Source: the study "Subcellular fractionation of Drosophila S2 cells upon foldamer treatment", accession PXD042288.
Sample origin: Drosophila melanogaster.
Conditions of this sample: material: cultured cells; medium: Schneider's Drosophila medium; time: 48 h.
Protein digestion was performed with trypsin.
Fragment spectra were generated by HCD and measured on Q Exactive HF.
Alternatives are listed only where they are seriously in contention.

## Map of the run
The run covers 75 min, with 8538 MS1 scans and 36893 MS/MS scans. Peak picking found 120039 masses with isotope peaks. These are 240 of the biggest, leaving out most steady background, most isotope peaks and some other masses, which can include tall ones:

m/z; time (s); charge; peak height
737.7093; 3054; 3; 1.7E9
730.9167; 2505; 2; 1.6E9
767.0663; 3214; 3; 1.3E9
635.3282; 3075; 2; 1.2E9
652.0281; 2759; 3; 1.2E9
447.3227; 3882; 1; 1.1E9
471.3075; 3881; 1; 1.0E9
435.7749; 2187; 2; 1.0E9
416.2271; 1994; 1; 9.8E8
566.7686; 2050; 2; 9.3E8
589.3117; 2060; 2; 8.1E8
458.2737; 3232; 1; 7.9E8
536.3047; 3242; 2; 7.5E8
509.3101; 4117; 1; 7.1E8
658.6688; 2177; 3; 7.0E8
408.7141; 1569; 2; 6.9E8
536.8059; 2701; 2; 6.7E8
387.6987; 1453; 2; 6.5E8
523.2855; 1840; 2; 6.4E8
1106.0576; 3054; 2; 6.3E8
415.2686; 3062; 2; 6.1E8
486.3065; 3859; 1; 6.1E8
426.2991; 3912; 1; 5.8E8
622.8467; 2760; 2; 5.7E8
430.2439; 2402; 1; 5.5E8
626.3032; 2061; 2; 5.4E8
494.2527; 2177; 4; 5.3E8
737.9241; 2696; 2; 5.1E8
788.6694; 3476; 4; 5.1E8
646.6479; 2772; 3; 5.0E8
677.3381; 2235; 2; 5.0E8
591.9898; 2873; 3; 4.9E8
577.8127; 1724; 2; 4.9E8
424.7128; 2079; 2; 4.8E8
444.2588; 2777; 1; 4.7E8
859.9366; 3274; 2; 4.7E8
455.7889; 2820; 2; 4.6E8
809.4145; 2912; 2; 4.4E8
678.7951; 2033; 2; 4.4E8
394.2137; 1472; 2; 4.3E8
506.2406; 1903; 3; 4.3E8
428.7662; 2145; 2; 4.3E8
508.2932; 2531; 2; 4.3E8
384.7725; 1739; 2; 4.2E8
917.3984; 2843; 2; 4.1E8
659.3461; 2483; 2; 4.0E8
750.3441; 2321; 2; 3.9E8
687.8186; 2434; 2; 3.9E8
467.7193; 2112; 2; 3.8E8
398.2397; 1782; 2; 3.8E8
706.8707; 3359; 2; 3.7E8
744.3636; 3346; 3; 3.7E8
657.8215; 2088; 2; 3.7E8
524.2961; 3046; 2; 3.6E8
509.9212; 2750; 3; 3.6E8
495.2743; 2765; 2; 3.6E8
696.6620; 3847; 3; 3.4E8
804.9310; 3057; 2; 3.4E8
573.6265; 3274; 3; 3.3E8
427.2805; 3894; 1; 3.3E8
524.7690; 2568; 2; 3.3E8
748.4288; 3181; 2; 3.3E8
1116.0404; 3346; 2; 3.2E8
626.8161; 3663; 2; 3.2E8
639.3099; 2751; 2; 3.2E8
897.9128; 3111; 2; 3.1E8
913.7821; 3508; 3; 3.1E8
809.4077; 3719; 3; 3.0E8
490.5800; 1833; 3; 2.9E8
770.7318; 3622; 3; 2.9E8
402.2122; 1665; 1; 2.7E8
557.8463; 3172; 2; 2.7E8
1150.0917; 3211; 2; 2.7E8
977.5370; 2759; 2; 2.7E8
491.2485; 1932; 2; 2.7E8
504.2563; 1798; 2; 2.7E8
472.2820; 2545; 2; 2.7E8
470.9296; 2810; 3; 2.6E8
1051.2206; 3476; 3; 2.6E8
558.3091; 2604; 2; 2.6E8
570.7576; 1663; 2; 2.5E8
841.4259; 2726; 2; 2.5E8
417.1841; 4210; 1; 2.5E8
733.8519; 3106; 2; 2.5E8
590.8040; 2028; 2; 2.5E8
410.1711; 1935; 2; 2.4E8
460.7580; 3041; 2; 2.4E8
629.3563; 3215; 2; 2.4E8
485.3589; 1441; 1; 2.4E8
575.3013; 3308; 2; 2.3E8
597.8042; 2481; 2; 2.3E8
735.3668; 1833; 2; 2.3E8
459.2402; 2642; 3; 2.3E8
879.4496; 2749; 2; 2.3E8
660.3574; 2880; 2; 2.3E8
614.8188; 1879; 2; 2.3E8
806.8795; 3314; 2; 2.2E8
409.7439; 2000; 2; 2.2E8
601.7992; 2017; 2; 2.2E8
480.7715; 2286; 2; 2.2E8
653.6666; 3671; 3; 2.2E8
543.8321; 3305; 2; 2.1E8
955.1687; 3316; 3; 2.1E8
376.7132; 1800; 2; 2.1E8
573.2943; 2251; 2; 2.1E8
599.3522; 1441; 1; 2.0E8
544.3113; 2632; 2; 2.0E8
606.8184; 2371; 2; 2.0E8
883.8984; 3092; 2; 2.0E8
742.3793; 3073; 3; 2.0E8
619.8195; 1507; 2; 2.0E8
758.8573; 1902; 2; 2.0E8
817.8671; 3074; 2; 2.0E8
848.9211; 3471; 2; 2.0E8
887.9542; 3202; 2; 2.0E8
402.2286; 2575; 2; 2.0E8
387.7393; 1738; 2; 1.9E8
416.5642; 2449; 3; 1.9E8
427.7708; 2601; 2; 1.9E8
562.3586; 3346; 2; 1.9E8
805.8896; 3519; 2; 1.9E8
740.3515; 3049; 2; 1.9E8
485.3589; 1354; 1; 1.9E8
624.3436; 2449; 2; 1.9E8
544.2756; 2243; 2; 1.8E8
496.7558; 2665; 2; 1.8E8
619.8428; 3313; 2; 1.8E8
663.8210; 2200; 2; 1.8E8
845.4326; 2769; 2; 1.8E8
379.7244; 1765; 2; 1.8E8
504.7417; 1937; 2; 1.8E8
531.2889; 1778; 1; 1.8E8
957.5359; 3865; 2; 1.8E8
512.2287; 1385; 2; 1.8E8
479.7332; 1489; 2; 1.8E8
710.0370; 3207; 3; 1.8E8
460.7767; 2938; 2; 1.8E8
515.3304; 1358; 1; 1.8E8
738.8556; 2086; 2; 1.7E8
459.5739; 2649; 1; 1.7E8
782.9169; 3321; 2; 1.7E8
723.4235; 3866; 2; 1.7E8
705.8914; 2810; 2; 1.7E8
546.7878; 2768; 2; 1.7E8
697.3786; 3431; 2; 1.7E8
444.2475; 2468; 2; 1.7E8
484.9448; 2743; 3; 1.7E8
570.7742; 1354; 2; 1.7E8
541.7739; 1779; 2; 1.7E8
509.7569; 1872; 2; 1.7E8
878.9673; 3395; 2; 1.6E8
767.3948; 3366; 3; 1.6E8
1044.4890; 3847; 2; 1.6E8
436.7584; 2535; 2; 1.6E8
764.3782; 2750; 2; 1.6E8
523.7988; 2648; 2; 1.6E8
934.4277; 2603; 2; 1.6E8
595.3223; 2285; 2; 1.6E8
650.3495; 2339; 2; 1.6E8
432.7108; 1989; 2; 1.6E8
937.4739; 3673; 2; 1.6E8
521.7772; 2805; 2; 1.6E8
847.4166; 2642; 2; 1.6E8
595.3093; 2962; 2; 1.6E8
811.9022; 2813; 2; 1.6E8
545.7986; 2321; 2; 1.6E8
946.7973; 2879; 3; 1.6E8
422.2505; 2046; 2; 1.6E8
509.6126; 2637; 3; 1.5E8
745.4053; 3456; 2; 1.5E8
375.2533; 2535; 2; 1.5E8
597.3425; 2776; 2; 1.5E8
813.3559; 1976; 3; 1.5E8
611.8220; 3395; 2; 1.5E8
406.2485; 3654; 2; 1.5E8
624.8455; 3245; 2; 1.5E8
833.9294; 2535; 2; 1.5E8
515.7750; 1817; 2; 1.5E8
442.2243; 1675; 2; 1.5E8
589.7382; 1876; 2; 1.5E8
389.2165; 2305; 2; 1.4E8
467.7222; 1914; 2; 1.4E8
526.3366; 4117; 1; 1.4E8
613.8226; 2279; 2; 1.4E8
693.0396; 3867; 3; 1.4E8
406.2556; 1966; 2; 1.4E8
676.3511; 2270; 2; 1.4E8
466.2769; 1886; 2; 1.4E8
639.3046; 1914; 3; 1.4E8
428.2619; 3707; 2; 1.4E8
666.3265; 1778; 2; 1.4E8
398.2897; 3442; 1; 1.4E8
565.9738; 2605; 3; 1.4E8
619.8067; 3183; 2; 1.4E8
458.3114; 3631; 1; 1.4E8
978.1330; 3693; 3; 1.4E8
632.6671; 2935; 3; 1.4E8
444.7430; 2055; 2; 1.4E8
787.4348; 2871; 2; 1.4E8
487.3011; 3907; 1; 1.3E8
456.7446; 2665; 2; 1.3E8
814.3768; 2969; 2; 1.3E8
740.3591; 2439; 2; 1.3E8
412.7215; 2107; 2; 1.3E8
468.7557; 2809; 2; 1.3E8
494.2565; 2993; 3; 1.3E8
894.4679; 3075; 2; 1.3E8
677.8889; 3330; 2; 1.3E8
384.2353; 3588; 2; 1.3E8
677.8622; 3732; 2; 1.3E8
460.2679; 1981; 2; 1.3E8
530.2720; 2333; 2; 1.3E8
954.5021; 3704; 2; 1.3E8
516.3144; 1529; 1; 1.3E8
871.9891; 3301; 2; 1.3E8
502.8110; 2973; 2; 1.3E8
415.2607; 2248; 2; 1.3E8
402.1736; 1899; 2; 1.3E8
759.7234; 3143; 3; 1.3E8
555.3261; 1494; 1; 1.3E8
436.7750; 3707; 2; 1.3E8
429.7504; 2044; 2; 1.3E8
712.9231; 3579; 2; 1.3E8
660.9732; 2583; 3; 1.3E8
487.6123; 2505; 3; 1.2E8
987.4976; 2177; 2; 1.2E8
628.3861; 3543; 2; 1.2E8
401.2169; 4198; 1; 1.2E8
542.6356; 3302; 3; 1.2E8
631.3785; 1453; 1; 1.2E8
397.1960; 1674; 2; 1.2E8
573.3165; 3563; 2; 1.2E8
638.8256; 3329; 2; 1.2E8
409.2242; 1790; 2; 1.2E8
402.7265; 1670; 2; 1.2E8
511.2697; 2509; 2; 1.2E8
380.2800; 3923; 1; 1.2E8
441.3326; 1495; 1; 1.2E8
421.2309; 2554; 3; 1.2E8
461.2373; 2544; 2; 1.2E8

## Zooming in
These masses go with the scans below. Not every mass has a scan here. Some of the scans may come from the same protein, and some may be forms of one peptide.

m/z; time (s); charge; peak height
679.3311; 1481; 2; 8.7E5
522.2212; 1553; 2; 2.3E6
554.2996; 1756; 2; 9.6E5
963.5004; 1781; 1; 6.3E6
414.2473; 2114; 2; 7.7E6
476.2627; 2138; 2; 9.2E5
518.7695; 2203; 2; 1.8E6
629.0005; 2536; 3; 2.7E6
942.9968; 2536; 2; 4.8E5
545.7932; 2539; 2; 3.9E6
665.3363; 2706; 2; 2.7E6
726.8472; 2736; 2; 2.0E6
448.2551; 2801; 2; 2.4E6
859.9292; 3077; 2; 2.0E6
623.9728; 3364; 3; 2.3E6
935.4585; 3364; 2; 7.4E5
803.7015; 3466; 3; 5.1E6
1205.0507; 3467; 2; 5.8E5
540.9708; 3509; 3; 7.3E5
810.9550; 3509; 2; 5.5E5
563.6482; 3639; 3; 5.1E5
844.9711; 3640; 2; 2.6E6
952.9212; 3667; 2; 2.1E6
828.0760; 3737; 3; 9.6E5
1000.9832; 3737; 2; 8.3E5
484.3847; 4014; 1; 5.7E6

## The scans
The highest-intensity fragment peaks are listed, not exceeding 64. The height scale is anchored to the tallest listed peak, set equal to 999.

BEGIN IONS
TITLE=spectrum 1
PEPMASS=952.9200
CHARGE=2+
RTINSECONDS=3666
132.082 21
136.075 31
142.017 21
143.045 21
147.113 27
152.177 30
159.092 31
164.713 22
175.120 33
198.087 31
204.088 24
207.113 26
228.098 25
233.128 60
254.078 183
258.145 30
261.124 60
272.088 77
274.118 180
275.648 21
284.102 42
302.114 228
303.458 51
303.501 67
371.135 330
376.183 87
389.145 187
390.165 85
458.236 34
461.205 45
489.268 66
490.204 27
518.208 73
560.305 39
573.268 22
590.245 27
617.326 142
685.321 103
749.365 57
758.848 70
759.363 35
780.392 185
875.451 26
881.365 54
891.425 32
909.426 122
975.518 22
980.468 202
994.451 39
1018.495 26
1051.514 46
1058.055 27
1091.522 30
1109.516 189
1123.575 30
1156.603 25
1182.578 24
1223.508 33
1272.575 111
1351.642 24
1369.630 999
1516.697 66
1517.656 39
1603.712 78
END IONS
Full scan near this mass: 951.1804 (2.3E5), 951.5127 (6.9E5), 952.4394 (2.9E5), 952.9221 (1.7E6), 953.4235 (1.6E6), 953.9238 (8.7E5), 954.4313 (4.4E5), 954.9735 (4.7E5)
Best match: DWSFPYEAEYGALGGDK, 0.99
Marked peaks:
136.08	Imm-Y
147.11	y1
159.09	Imm-W
233.13	PY-CO internal
261.12	PY internal
274.12	a2
284.10	b2-H2O
302.11	b2
371.14	b3-H2O
376.18	y4
389.15	b3
390.17	PYE internal
461.21	PYEA internal
489.27	y5
518.21	b4-H2O
560.31	y6
590.25	PYEAE internal
617.33	y7
685.32	y13²⁺
758.85	y14²⁺
780.39	y8
891.43	y9-H2O
909.43	y9
980.47	y10
1109.52	y11
1272.58	y12
1369.63	y13
1516.70	y14
1603.71	y15

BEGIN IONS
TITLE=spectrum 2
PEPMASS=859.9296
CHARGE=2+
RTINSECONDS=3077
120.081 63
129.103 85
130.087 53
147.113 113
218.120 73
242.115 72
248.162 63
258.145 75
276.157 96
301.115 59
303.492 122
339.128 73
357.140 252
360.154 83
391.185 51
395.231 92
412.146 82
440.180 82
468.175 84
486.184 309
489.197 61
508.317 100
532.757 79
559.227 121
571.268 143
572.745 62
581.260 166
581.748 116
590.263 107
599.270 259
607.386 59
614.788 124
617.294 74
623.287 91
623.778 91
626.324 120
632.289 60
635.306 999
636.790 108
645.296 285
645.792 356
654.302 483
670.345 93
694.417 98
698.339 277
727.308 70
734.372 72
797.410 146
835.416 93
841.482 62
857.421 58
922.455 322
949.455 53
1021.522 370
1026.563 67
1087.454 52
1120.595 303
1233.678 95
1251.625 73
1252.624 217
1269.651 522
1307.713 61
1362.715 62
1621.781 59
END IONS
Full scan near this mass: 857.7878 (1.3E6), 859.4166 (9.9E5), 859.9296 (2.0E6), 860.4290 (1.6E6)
Best match: PGSDEIVVSTVPFDEK, 0.99
Marked peaks:
120.08	Imm-F
129.10	y1-H2O
130.09	y1-NH3
147.11	y1
242.12	b3
258.15	y2-H2O
276.16	y2
339.13	b4-H2O
357.14	b4
391.19	y3
468.18	b5-H2O
486.18	b5
489.20	PFDE internal
581.26	b6-H2O
599.27	b6
617.29	y5-H2O
635.31	y5
670.35	a7
698.34	b7
734.37	y6
797.41	b8
835.42	y7
922.46	y8
1021.52	y9
1120.60	y10
1233.68	y11
1362.72	y12
1621.78	y15

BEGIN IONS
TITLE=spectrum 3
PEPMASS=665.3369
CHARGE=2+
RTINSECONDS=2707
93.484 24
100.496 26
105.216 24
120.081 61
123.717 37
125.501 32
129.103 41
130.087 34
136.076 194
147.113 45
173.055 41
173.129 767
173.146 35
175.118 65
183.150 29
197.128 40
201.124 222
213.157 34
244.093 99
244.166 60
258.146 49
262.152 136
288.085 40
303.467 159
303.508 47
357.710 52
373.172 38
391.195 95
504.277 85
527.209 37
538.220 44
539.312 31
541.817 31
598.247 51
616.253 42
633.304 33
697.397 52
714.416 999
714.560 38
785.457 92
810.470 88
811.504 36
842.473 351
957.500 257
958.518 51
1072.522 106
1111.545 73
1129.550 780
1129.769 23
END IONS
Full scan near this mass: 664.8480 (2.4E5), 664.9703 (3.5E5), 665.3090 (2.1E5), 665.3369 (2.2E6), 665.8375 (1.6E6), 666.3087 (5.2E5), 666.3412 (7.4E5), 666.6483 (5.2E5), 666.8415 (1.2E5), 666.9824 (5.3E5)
Best match: SLGDDGAPLLESR, 0.99
Marked peaks:
173.06	GD internal
173.13	a2
175.12	y1
201.12	b2
244.09	DGA internal
258.15	b3
262.15	y2
288.09	GDD internal
357.71	y6²⁺
373.17	b4
391.20	y3
504.28	y4
527.21	b6-H2O
598.25	b7-H2O
616.25	b7
697.40	y6-NH3
714.42	y6
785.46	y7
842.47	y8
957.50	y9
1072.52	y10
1111.55	y11-H2O
1129.55	y11

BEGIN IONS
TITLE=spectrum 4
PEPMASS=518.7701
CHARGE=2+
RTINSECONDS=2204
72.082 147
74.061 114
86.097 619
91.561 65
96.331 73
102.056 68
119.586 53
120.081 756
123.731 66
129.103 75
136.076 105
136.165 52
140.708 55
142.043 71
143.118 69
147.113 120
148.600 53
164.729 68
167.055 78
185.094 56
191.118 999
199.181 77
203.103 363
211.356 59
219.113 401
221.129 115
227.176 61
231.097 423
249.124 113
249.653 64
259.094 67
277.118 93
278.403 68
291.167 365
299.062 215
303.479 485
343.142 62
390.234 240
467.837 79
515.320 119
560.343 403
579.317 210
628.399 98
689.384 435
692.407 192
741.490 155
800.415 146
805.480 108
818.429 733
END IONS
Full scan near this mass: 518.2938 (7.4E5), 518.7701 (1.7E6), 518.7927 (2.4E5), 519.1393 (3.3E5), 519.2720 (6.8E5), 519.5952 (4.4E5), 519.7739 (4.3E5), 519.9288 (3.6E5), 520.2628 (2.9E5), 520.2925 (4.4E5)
Best match: AFEEGLVGSK, 0.99
Marked peaks:
72.08	Imm-V
86.10	Imm-L/I
102.06	Imm-E
120.08	Imm-F
129.10	y1-H2O
147.11	y1
191.12	a2
219.11	b2
231.10	EE-CO internal
249.12	FE-CO internal
259.09	EE internal
277.12	FE internal
291.17	y3
390.23	y4
560.34	y6
689.38	y7
800.42	y8-H2O
818.43	y8

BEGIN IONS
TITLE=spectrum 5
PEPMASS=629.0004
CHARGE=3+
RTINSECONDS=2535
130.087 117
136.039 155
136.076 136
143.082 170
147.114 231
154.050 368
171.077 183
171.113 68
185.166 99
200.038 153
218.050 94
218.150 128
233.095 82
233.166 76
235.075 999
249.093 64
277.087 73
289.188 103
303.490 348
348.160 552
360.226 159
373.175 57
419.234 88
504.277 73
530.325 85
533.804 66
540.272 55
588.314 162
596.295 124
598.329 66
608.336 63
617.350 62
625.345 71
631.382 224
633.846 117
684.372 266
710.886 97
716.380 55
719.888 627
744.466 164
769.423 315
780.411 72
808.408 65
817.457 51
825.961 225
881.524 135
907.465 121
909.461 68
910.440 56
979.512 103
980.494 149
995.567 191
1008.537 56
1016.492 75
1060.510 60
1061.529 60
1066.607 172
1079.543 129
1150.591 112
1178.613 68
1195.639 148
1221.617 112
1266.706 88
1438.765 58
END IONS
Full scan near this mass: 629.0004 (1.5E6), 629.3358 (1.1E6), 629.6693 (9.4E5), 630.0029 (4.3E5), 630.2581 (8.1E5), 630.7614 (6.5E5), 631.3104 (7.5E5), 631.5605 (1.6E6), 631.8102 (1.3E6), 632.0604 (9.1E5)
Best match: SM[Oxidation]LVATAEANHLTAVAAAK, 0.99
Marked peaks:
130.09	y1-NH3
143.08	AA internal
147.11	y1
171.08	b2-CH4SO
171.11	VA internal
218.15	y2
235.08	b2
289.19	y3
348.16	b3
360.23	y4
373.18	ATAE internal
533.80	y11²⁺
598.33	y12²⁺
631.38	y7
633.85	y13²⁺
684.37	y14²⁺
710.89	y15-H2O²⁺
719.89	y15²⁺
744.47	y8
769.42	y16²⁺
817.46	y17-NH3²⁺
825.96	y17²⁺
881.52	y9
995.57	y10
1066.61	y11
1178.61	y12-NH3
1195.64	y12
1438.77	y15

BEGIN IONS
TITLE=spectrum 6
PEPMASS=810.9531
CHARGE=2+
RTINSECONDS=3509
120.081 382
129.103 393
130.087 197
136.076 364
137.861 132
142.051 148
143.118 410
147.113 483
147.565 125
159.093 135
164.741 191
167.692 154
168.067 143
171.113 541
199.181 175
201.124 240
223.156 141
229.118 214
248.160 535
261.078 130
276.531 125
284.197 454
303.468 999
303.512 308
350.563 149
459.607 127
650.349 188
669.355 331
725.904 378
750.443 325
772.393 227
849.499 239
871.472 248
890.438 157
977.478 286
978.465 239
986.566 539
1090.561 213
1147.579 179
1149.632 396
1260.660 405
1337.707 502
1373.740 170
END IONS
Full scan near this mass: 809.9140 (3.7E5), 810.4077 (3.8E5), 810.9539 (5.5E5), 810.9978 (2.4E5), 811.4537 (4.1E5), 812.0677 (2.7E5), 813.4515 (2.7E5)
Best match: AVLSTYHVFELLTK, 0.99
Marked peaks:
120.08	Imm-F
129.10	y1-H2O
130.09	y1-NH3
136.08	Imm-Y
143.12	a2
147.11	y1
171.11	b2
201.12	LS internal
248.16	y2
284.20	b3
669.36	y11²⁺
725.90	y12²⁺
750.44	y6
772.39	b7
849.50	y7
871.47	b8
986.57	y8
1147.58	b10
1149.63	y9
1260.66	b11
1337.71	y11
1373.74	b12

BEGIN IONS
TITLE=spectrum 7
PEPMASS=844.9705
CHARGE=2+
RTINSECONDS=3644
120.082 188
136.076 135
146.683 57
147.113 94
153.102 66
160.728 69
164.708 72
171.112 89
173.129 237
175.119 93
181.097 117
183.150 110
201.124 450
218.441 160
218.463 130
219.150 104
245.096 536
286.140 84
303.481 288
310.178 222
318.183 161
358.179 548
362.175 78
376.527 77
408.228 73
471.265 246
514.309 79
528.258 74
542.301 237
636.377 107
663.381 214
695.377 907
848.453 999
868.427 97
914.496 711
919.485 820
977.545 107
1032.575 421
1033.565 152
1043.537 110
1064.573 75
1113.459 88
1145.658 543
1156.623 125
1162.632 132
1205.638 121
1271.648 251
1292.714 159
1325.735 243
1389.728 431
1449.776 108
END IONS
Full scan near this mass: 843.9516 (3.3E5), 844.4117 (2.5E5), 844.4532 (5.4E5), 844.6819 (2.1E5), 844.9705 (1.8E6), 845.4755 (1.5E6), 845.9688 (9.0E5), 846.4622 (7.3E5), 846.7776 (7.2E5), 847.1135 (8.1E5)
Best match: SLVPM[Oxidation]LLAPDNLVYK, 0.99
Marked peaks:
136.08	Imm-Y
147.11	y1
173.13	a2
201.12	b2
245.10	PM[Oxidation] internal
310.18	y2
358.18	PM[Oxidation]L internal
471.27	PM[Oxidation]LL internal
542.30	PM[Oxidation]LLA internal
636.38	y5
663.38	y12-CH4SO²⁺
695.38	y12²⁺
848.45	y7
919.49	y8
1032.58	y9
1145.66	y10

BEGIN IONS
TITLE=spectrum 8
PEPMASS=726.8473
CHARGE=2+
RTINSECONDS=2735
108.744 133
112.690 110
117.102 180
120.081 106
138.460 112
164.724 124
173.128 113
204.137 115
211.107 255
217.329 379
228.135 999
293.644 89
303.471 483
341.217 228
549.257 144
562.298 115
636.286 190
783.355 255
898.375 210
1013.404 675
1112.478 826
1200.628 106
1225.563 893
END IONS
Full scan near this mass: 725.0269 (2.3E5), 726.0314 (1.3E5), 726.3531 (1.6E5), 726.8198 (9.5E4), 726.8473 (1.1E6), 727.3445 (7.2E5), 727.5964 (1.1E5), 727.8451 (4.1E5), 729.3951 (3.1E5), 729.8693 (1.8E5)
Best match: VQIVDDFSTDADK, 0.99
Marked peaks:
120.08	Imm-F
211.11	b2-NH3
228.14	b2
341.22	b3
549.26	y5
636.29	y6
783.36	y7
898.38	y8
1013.40	y9
1112.48	y10
1225.56	y11

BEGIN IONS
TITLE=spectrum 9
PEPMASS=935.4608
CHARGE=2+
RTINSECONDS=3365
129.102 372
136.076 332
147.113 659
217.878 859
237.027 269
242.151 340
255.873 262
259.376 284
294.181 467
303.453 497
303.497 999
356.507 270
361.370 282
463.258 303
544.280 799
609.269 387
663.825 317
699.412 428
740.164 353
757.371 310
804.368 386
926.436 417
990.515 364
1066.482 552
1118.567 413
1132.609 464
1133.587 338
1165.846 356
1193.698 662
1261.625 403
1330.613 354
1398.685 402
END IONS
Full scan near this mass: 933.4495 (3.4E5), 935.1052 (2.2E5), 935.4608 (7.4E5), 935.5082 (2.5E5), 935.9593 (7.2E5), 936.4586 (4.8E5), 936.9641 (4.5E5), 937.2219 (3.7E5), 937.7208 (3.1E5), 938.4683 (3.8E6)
Best match: EVQDHESQLFLSYFK, 0.90
Marked peaks:
129.10	y1-H2O
136.08	Imm-Y
147.11	y1
294.18	y2
544.28	y4
609.27	b5
663.83	b11²⁺
757.37	y12²⁺
926.44	precursor-H2O²⁺
1066.48	b9
1132.61	y9
1261.63	y10
1398.69	y11

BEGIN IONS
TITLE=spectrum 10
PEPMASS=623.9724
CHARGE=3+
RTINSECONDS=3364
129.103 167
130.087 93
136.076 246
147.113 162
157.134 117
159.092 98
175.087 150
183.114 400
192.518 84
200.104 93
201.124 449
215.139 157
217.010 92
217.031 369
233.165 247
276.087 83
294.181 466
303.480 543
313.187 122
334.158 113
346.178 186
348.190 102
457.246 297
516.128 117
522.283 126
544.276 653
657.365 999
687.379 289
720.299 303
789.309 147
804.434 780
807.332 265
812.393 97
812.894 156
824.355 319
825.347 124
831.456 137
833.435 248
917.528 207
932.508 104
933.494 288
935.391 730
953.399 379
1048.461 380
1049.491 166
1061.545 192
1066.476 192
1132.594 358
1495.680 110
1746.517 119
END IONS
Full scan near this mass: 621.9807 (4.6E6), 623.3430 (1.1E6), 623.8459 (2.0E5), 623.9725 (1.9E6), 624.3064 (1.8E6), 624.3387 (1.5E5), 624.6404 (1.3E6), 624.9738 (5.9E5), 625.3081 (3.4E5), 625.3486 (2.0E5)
Same neutral mass as scan 9, at another charge and at about the same time. The peaks in common include scan 9's b9, y1, y2, y4 and y9.
Best match: EVQDHESQLFLSYFK, 0.99
Marked peaks:
129.10	y1-H2O
130.09	y1-NH3
136.08	Imm-Y
147.11	y1
201.12	a2
294.18	y2
348.19	FLS internal
457.25	y3
544.28	y4
657.37	y5
720.30	b6-H2O
804.43	y6
807.33	b7-H2O
812.39	y13-H2O²⁺
812.89	y13-NH3²⁺
825.35	b7
917.53	y7
935.39	b8-H2O
953.40	b8
1048.46	b9-H2O
1066.48	b9
1132.59	y9

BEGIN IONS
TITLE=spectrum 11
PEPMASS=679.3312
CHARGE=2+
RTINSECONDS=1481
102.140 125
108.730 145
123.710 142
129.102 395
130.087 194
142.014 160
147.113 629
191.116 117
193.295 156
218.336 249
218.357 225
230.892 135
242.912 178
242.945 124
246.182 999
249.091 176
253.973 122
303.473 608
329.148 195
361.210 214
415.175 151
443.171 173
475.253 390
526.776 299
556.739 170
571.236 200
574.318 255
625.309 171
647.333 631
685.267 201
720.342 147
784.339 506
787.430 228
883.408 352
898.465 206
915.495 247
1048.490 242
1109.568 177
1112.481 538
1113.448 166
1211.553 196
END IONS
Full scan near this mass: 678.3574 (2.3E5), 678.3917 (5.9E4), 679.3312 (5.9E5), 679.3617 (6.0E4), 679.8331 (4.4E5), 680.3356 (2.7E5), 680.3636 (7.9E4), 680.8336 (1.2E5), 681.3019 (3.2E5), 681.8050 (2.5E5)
Best match: M[Oxidation]TGHQNVVNDVK, 0.99
Marked peaks:
129.10	y1-H2O
130.09	y1-NH3
147.11	y1
246.18	y2
249.09	b2
329.15	VND internal
361.21	y3
415.18	a4
443.17	b4
475.25	y4
526.78	y9²⁺
556.74	b10²⁺
571.24	b5
574.32	y5
647.33	precursor-CH4SO²⁺
685.27	b6
720.34	b7-CH4SO
784.34	b7
787.43	y7
883.41	b8
898.47	y8-NH3
915.50	y8
1109.57	y10
1112.48	b10
1211.55	b11

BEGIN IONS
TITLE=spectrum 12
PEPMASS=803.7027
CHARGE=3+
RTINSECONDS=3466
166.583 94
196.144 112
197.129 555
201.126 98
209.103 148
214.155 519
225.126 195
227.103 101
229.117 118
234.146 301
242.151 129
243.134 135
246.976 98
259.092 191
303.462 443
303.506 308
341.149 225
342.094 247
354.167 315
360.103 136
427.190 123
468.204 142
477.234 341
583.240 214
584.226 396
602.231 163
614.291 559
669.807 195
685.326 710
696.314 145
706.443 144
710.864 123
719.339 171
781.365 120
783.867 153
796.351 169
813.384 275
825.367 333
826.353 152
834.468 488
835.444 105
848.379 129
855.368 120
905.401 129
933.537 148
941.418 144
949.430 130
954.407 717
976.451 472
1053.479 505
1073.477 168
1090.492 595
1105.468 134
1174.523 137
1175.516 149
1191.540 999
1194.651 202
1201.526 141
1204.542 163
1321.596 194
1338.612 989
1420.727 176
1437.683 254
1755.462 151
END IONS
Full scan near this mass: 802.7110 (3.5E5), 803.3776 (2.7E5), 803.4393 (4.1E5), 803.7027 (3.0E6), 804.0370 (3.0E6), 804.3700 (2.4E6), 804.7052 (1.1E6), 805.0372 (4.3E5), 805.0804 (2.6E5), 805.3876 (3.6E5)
Best match: QLEDDLEEVFTNYQAHNESK, 0.99
Marked peaks:
201.13	DL-CO internal
209.10	AH internal
214.16	a2
225.13	b2-NH3
229.12	DL internal
234.15	y2
242.15	b2
243.13	LE internal
259.09	EE internal
342.09	EDD-H2O internal
354.17	b3-NH3
360.10	EDD internal
468.20	b4-H2O
477.23	y4
583.24	b5-H2O
584.23	b5-NH3
614.29	y5
669.81	y11²⁺
685.33	y6
696.31	b6-H2O
719.34	y12²⁺
783.87	y13²⁺
796.35	y7-NH3
813.38	y7
825.37	b7-H2O
826.35	b7-NH3
848.38	y14²⁺
954.41	b8-H2O
976.45	y8
1053.48	b9-H2O
1073.48	y9-NH3
1090.49	y9
1174.52	y10-NH3
1191.54	y10
1201.53	b10-NH3
1321.60	y11-NH3
1338.61	y11
1437.68	y12

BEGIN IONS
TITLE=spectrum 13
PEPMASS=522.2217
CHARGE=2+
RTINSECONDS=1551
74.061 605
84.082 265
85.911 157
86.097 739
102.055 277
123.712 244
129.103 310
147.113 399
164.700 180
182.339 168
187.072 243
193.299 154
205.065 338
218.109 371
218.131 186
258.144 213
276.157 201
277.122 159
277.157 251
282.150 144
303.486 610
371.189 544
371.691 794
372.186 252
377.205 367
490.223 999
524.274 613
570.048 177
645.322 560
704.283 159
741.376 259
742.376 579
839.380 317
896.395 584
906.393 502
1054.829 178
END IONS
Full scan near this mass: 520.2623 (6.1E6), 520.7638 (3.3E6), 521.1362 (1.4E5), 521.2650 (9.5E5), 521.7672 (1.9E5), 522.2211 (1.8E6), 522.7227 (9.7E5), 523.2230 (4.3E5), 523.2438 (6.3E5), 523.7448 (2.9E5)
Best match: M[Oxidation]GGEEFTEK, 0.99
Marked peaks:
74.06	Imm-T
84.08	Imm-K-NH3
102.06	Imm-E
129.10	y1-H2O
147.11	y1
205.07	b2
258.14	y2-H2O
276.16	y2
377.21	y3
490.22	precursor-CH4SO²⁺
524.27	y4
839.38	y7
896.40	y8

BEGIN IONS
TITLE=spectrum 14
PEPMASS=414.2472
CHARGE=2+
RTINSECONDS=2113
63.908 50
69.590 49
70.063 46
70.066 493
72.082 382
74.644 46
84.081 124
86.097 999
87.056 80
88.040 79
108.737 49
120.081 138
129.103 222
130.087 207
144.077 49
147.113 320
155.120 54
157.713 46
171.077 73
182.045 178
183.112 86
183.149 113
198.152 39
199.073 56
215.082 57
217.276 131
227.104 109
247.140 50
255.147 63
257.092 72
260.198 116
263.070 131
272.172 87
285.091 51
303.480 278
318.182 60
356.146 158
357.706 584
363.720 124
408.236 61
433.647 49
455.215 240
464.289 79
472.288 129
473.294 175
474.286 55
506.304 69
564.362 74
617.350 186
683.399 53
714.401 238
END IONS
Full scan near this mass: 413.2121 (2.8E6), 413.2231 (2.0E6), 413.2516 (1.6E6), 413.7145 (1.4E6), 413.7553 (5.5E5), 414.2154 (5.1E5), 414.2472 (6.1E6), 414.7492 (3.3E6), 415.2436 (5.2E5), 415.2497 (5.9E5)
Best match: LPEEVLK, 0.55
Marked peaks:
70.07	Imm-P
72.08	Imm-V
84.08	Imm-K-NH3
86.10	Imm-L/I
129.10	y1-H2O
130.09	y1-NH3
147.11	y1
183.15	a2
227.10	PE internal
260.20	y2
356.15	PEE internal
357.71	y6²⁺
455.22	PEEV internal
617.35	y5
714.40	y6

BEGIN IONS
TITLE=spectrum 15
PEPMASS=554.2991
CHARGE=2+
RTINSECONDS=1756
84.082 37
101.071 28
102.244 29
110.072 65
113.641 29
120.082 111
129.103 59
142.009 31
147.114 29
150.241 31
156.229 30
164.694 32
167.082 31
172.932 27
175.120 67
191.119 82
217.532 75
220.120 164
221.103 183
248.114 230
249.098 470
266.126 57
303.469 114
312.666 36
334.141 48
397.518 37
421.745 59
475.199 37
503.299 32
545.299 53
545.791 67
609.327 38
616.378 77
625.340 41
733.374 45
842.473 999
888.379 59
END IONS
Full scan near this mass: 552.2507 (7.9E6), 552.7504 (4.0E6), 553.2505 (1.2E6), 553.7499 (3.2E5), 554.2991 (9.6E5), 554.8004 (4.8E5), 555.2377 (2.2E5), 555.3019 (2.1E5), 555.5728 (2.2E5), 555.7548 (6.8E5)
Best match: QHPELQSLR, 0.99
Marked peaks:
101.07	a1
110.07	Imm-H
175.12	y1
248.11	b2-H2O
249.10	b2-NH3
266.13	b2
421.75	y7²⁺
475.20	b4-NH3
503.30	y4
545.30	precursor-H2O²⁺
545.79	precursor-NH3²⁺
616.38	y5
733.37	b6
842.47	y7

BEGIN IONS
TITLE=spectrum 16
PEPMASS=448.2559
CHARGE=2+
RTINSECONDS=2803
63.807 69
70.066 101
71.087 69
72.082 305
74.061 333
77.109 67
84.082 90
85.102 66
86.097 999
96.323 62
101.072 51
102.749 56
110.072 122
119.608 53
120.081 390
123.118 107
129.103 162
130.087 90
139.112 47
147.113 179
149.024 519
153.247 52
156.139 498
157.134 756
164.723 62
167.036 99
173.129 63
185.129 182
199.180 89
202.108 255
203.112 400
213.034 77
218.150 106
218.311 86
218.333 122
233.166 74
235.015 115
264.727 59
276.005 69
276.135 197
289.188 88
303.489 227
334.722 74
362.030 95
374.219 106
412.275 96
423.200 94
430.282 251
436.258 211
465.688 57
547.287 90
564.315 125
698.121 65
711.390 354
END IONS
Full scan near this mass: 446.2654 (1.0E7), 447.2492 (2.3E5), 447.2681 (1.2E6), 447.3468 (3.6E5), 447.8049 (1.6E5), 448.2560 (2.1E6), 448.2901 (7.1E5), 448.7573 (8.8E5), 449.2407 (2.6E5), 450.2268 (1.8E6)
Best match: ALFQFAAK, 0.99
Marked peaks:
84.08	Imm-K-NH3
86.10	Imm-L/I
101.07	Imm-Q
120.08	Imm-F
129.10	y1-H2O
130.09	y1-NH3
147.11	y1
157.13	a2
185.13	b2
218.15	y2
289.19	y3
436.26	y4
547.29	y5-NH3
564.32	y5
711.39	y6

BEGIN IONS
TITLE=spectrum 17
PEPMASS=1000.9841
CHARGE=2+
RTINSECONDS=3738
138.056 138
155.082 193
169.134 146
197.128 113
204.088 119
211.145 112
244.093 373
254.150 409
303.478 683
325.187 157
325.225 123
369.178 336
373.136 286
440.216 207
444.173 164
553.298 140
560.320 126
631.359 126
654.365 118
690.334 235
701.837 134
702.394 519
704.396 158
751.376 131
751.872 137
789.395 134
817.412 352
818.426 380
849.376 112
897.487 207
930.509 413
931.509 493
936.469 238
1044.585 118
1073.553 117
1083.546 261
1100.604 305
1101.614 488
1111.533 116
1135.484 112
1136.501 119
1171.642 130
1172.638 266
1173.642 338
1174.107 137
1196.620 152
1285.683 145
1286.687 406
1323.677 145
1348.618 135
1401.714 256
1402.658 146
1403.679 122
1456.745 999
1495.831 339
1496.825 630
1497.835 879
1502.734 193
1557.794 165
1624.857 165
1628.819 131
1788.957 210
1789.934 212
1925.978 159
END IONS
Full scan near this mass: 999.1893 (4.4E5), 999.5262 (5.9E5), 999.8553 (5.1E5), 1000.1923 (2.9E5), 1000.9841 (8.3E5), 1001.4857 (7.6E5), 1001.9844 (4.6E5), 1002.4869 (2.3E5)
Best match: NEEATPYLFFVGEDEIK, 0.90
Marked peaks:
244.09	b2
373.14	b3
444.17	b4
690.33	y6
789.40	y7
936.47	y8
1083.55	y9
1196.62	y10
1456.75	y12
1557.79	y13
1628.82	y14

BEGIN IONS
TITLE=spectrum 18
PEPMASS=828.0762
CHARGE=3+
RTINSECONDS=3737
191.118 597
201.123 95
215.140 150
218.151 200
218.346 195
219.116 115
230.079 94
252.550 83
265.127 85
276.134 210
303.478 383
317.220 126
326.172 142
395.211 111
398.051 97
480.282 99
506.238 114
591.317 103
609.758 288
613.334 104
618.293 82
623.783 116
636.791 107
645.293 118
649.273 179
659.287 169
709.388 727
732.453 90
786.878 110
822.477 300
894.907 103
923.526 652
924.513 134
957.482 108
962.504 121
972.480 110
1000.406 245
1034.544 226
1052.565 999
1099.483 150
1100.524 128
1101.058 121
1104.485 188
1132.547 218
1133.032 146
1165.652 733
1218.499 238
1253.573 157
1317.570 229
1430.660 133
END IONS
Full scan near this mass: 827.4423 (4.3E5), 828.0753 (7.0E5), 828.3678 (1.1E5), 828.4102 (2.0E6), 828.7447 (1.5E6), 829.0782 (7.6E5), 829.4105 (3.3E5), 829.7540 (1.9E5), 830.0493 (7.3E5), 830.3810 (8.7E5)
Best match: AFGFM[Oxidation]PDHGQNVIETITQYVAK, 0.95
Marked peaks:
191.12	a2
201.12	y2-NH3
215.14	TI internal
218.15	y2
219.12	b2
276.13	b3
317.22	y3
480.28	y4
506.24	b5-CH4SO
591.32	y5-NH3
609.76	b11²⁺
649.27	b6-H2O
659.29	b12²⁺
709.39	y6
822.48	y7
923.53	y8
1034.54	y9-H2O
1052.57	y9
1132.55	y20²⁺
1133.03	b20²⁺
1165.65	y10
1218.50	b11
1253.57	b12-CH4SO
1317.57	b12
1430.66	b13

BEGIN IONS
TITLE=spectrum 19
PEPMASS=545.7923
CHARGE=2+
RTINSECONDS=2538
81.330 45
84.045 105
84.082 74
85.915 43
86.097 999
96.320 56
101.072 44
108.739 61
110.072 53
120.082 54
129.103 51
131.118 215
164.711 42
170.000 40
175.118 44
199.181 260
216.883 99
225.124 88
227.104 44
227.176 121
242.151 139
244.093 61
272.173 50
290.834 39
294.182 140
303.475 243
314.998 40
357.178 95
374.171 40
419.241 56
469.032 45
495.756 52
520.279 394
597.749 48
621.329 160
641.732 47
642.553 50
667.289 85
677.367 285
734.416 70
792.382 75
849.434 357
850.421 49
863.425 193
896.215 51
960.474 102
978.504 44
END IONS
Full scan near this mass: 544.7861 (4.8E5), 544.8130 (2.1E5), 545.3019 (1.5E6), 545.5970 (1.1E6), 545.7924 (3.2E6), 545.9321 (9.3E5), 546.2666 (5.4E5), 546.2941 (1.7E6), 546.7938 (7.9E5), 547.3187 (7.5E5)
Best match: LQDITPEFK, 0.99
Marked peaks:
84.05	Imm-E-H2O
84.08	Imm-K-NH3
86.10	Imm-L/I
101.07	Imm-Q
120.08	Imm-F
129.10	y1-H2O
225.12	b2-NH3
227.10	PE internal
242.15	b2
244.09	QD internal
294.18	y2
357.18	b3
374.17	PEF internal
520.28	y4
621.33	y5
734.42	y6
849.43	y7
960.47	y8-NH3

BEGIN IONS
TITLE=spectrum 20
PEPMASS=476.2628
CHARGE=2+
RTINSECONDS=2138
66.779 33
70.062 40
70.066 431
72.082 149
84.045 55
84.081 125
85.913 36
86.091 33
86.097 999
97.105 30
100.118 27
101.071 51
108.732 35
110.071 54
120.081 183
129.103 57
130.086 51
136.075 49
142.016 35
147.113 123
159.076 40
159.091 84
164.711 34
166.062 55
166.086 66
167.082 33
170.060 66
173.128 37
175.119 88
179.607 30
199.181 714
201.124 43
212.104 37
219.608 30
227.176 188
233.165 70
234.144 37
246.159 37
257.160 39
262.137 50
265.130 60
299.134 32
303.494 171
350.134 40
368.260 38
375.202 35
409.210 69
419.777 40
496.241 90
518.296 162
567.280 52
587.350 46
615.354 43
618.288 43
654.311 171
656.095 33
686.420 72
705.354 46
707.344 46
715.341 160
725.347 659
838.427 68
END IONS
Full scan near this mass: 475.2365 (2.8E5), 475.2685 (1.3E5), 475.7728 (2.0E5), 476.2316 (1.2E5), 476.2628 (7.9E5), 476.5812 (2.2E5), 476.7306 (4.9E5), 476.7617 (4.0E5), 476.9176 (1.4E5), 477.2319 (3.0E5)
Best match: LIASASFDK, 0.99
Marked peaks:
84.08	Imm-K-NH3
86.10	Imm-L/I
120.08	Imm-F
129.10	y1-H2O
130.09	y1-NH3
147.11	y1
159.08	AS internal
199.18	a2
227.18	b2
350.13	SFD internal
409.21	y3
496.24	y4
567.28	y5
654.31	y6
707.34	y7-H2O
725.35	y7
838.43	y8
Probable second peptide in the scan: KIEFPPPNEEAR (3+, m/z 476.25): y1 175.12, y2 246.16, y3 375.20, b4 518.30, b5 615.35, y5 618.29, y6 715.34

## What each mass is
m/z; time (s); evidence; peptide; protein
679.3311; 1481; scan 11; M[Oxidation]TGHQNVVNDVK; Nle
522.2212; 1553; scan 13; M[Oxidation]GGEEFTEK; atl
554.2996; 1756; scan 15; QHPELQSLR; atl
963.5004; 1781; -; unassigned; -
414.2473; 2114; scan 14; LPEEVLK (uncertain); -
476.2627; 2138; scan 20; LIASASFDK; Nle
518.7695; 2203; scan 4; AFEEGLVGSK; Gel
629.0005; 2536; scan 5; SM[Oxidation]LVATAEANHLTAVAAAK; atl
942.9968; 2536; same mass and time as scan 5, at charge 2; SM[Oxidation]LVATAEANHLTAVAAAK; atl
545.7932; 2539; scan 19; LQDITPEFK; atl
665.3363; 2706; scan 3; SLGDDGAPLLESR; Gel
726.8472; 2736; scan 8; VQIVDDFSTDADK; Gel
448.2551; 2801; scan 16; ALFQFAAK; atl
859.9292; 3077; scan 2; PGSDEIVVSTVPFDEK; Gel
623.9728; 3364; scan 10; EVQDHESQLFLSYFK; Gel
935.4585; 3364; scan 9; EVQDHESQLFLSYFK; Gel
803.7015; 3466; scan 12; QLEDDLEEVFTNYQAHNESK; atl
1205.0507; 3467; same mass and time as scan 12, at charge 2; QLEDDLEEVFTNYQAHNESK; atl
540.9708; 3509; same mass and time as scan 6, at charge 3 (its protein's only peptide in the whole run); AVLSTYHVFELLTK; Trmt10A (rests on one peptide)
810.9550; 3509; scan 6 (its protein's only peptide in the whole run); AVLSTYHVFELLTK; Trmt10A (rests on one peptide)
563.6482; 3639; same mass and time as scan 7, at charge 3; SLVPM[Oxidation]LLAPDNLVYK; atl
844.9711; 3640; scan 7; SLVPM[Oxidation]LLAPDNLVYK; atl
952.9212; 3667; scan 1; DWSFPYEAEYGALGGDK; atl
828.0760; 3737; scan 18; AFGFM[Oxidation]PDHGQNVIETITQYVAK; Gel
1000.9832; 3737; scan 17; NEEATPYLFFVGEDEIK; Nle
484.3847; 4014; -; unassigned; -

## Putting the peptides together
- Scans 1, 5, 7, 12, 13, 15, 16 and 19: 8 peptides of Atlastin (atl, Q9VC57). These scans cover residues 193-209, 221-229, 261-269, 274-288, 321-339, 373-380, 383-391 and 395-414 of its 541 residues.
- Scans 2, 3, 4, 8, 9, 10 and 18: 6 peptides of Gelsolin (Gel, Q07171). These scans cover residues 153-167, 263-275, 447-484, 526-535 and 665-677 of its 798 residues.
- Scans 11, 17 and 20: 3 peptides of Protein Notchless (Nle, Q9VPR4). These scans cover residues 59-75, 371-382 and 389-397 of its 488 residues.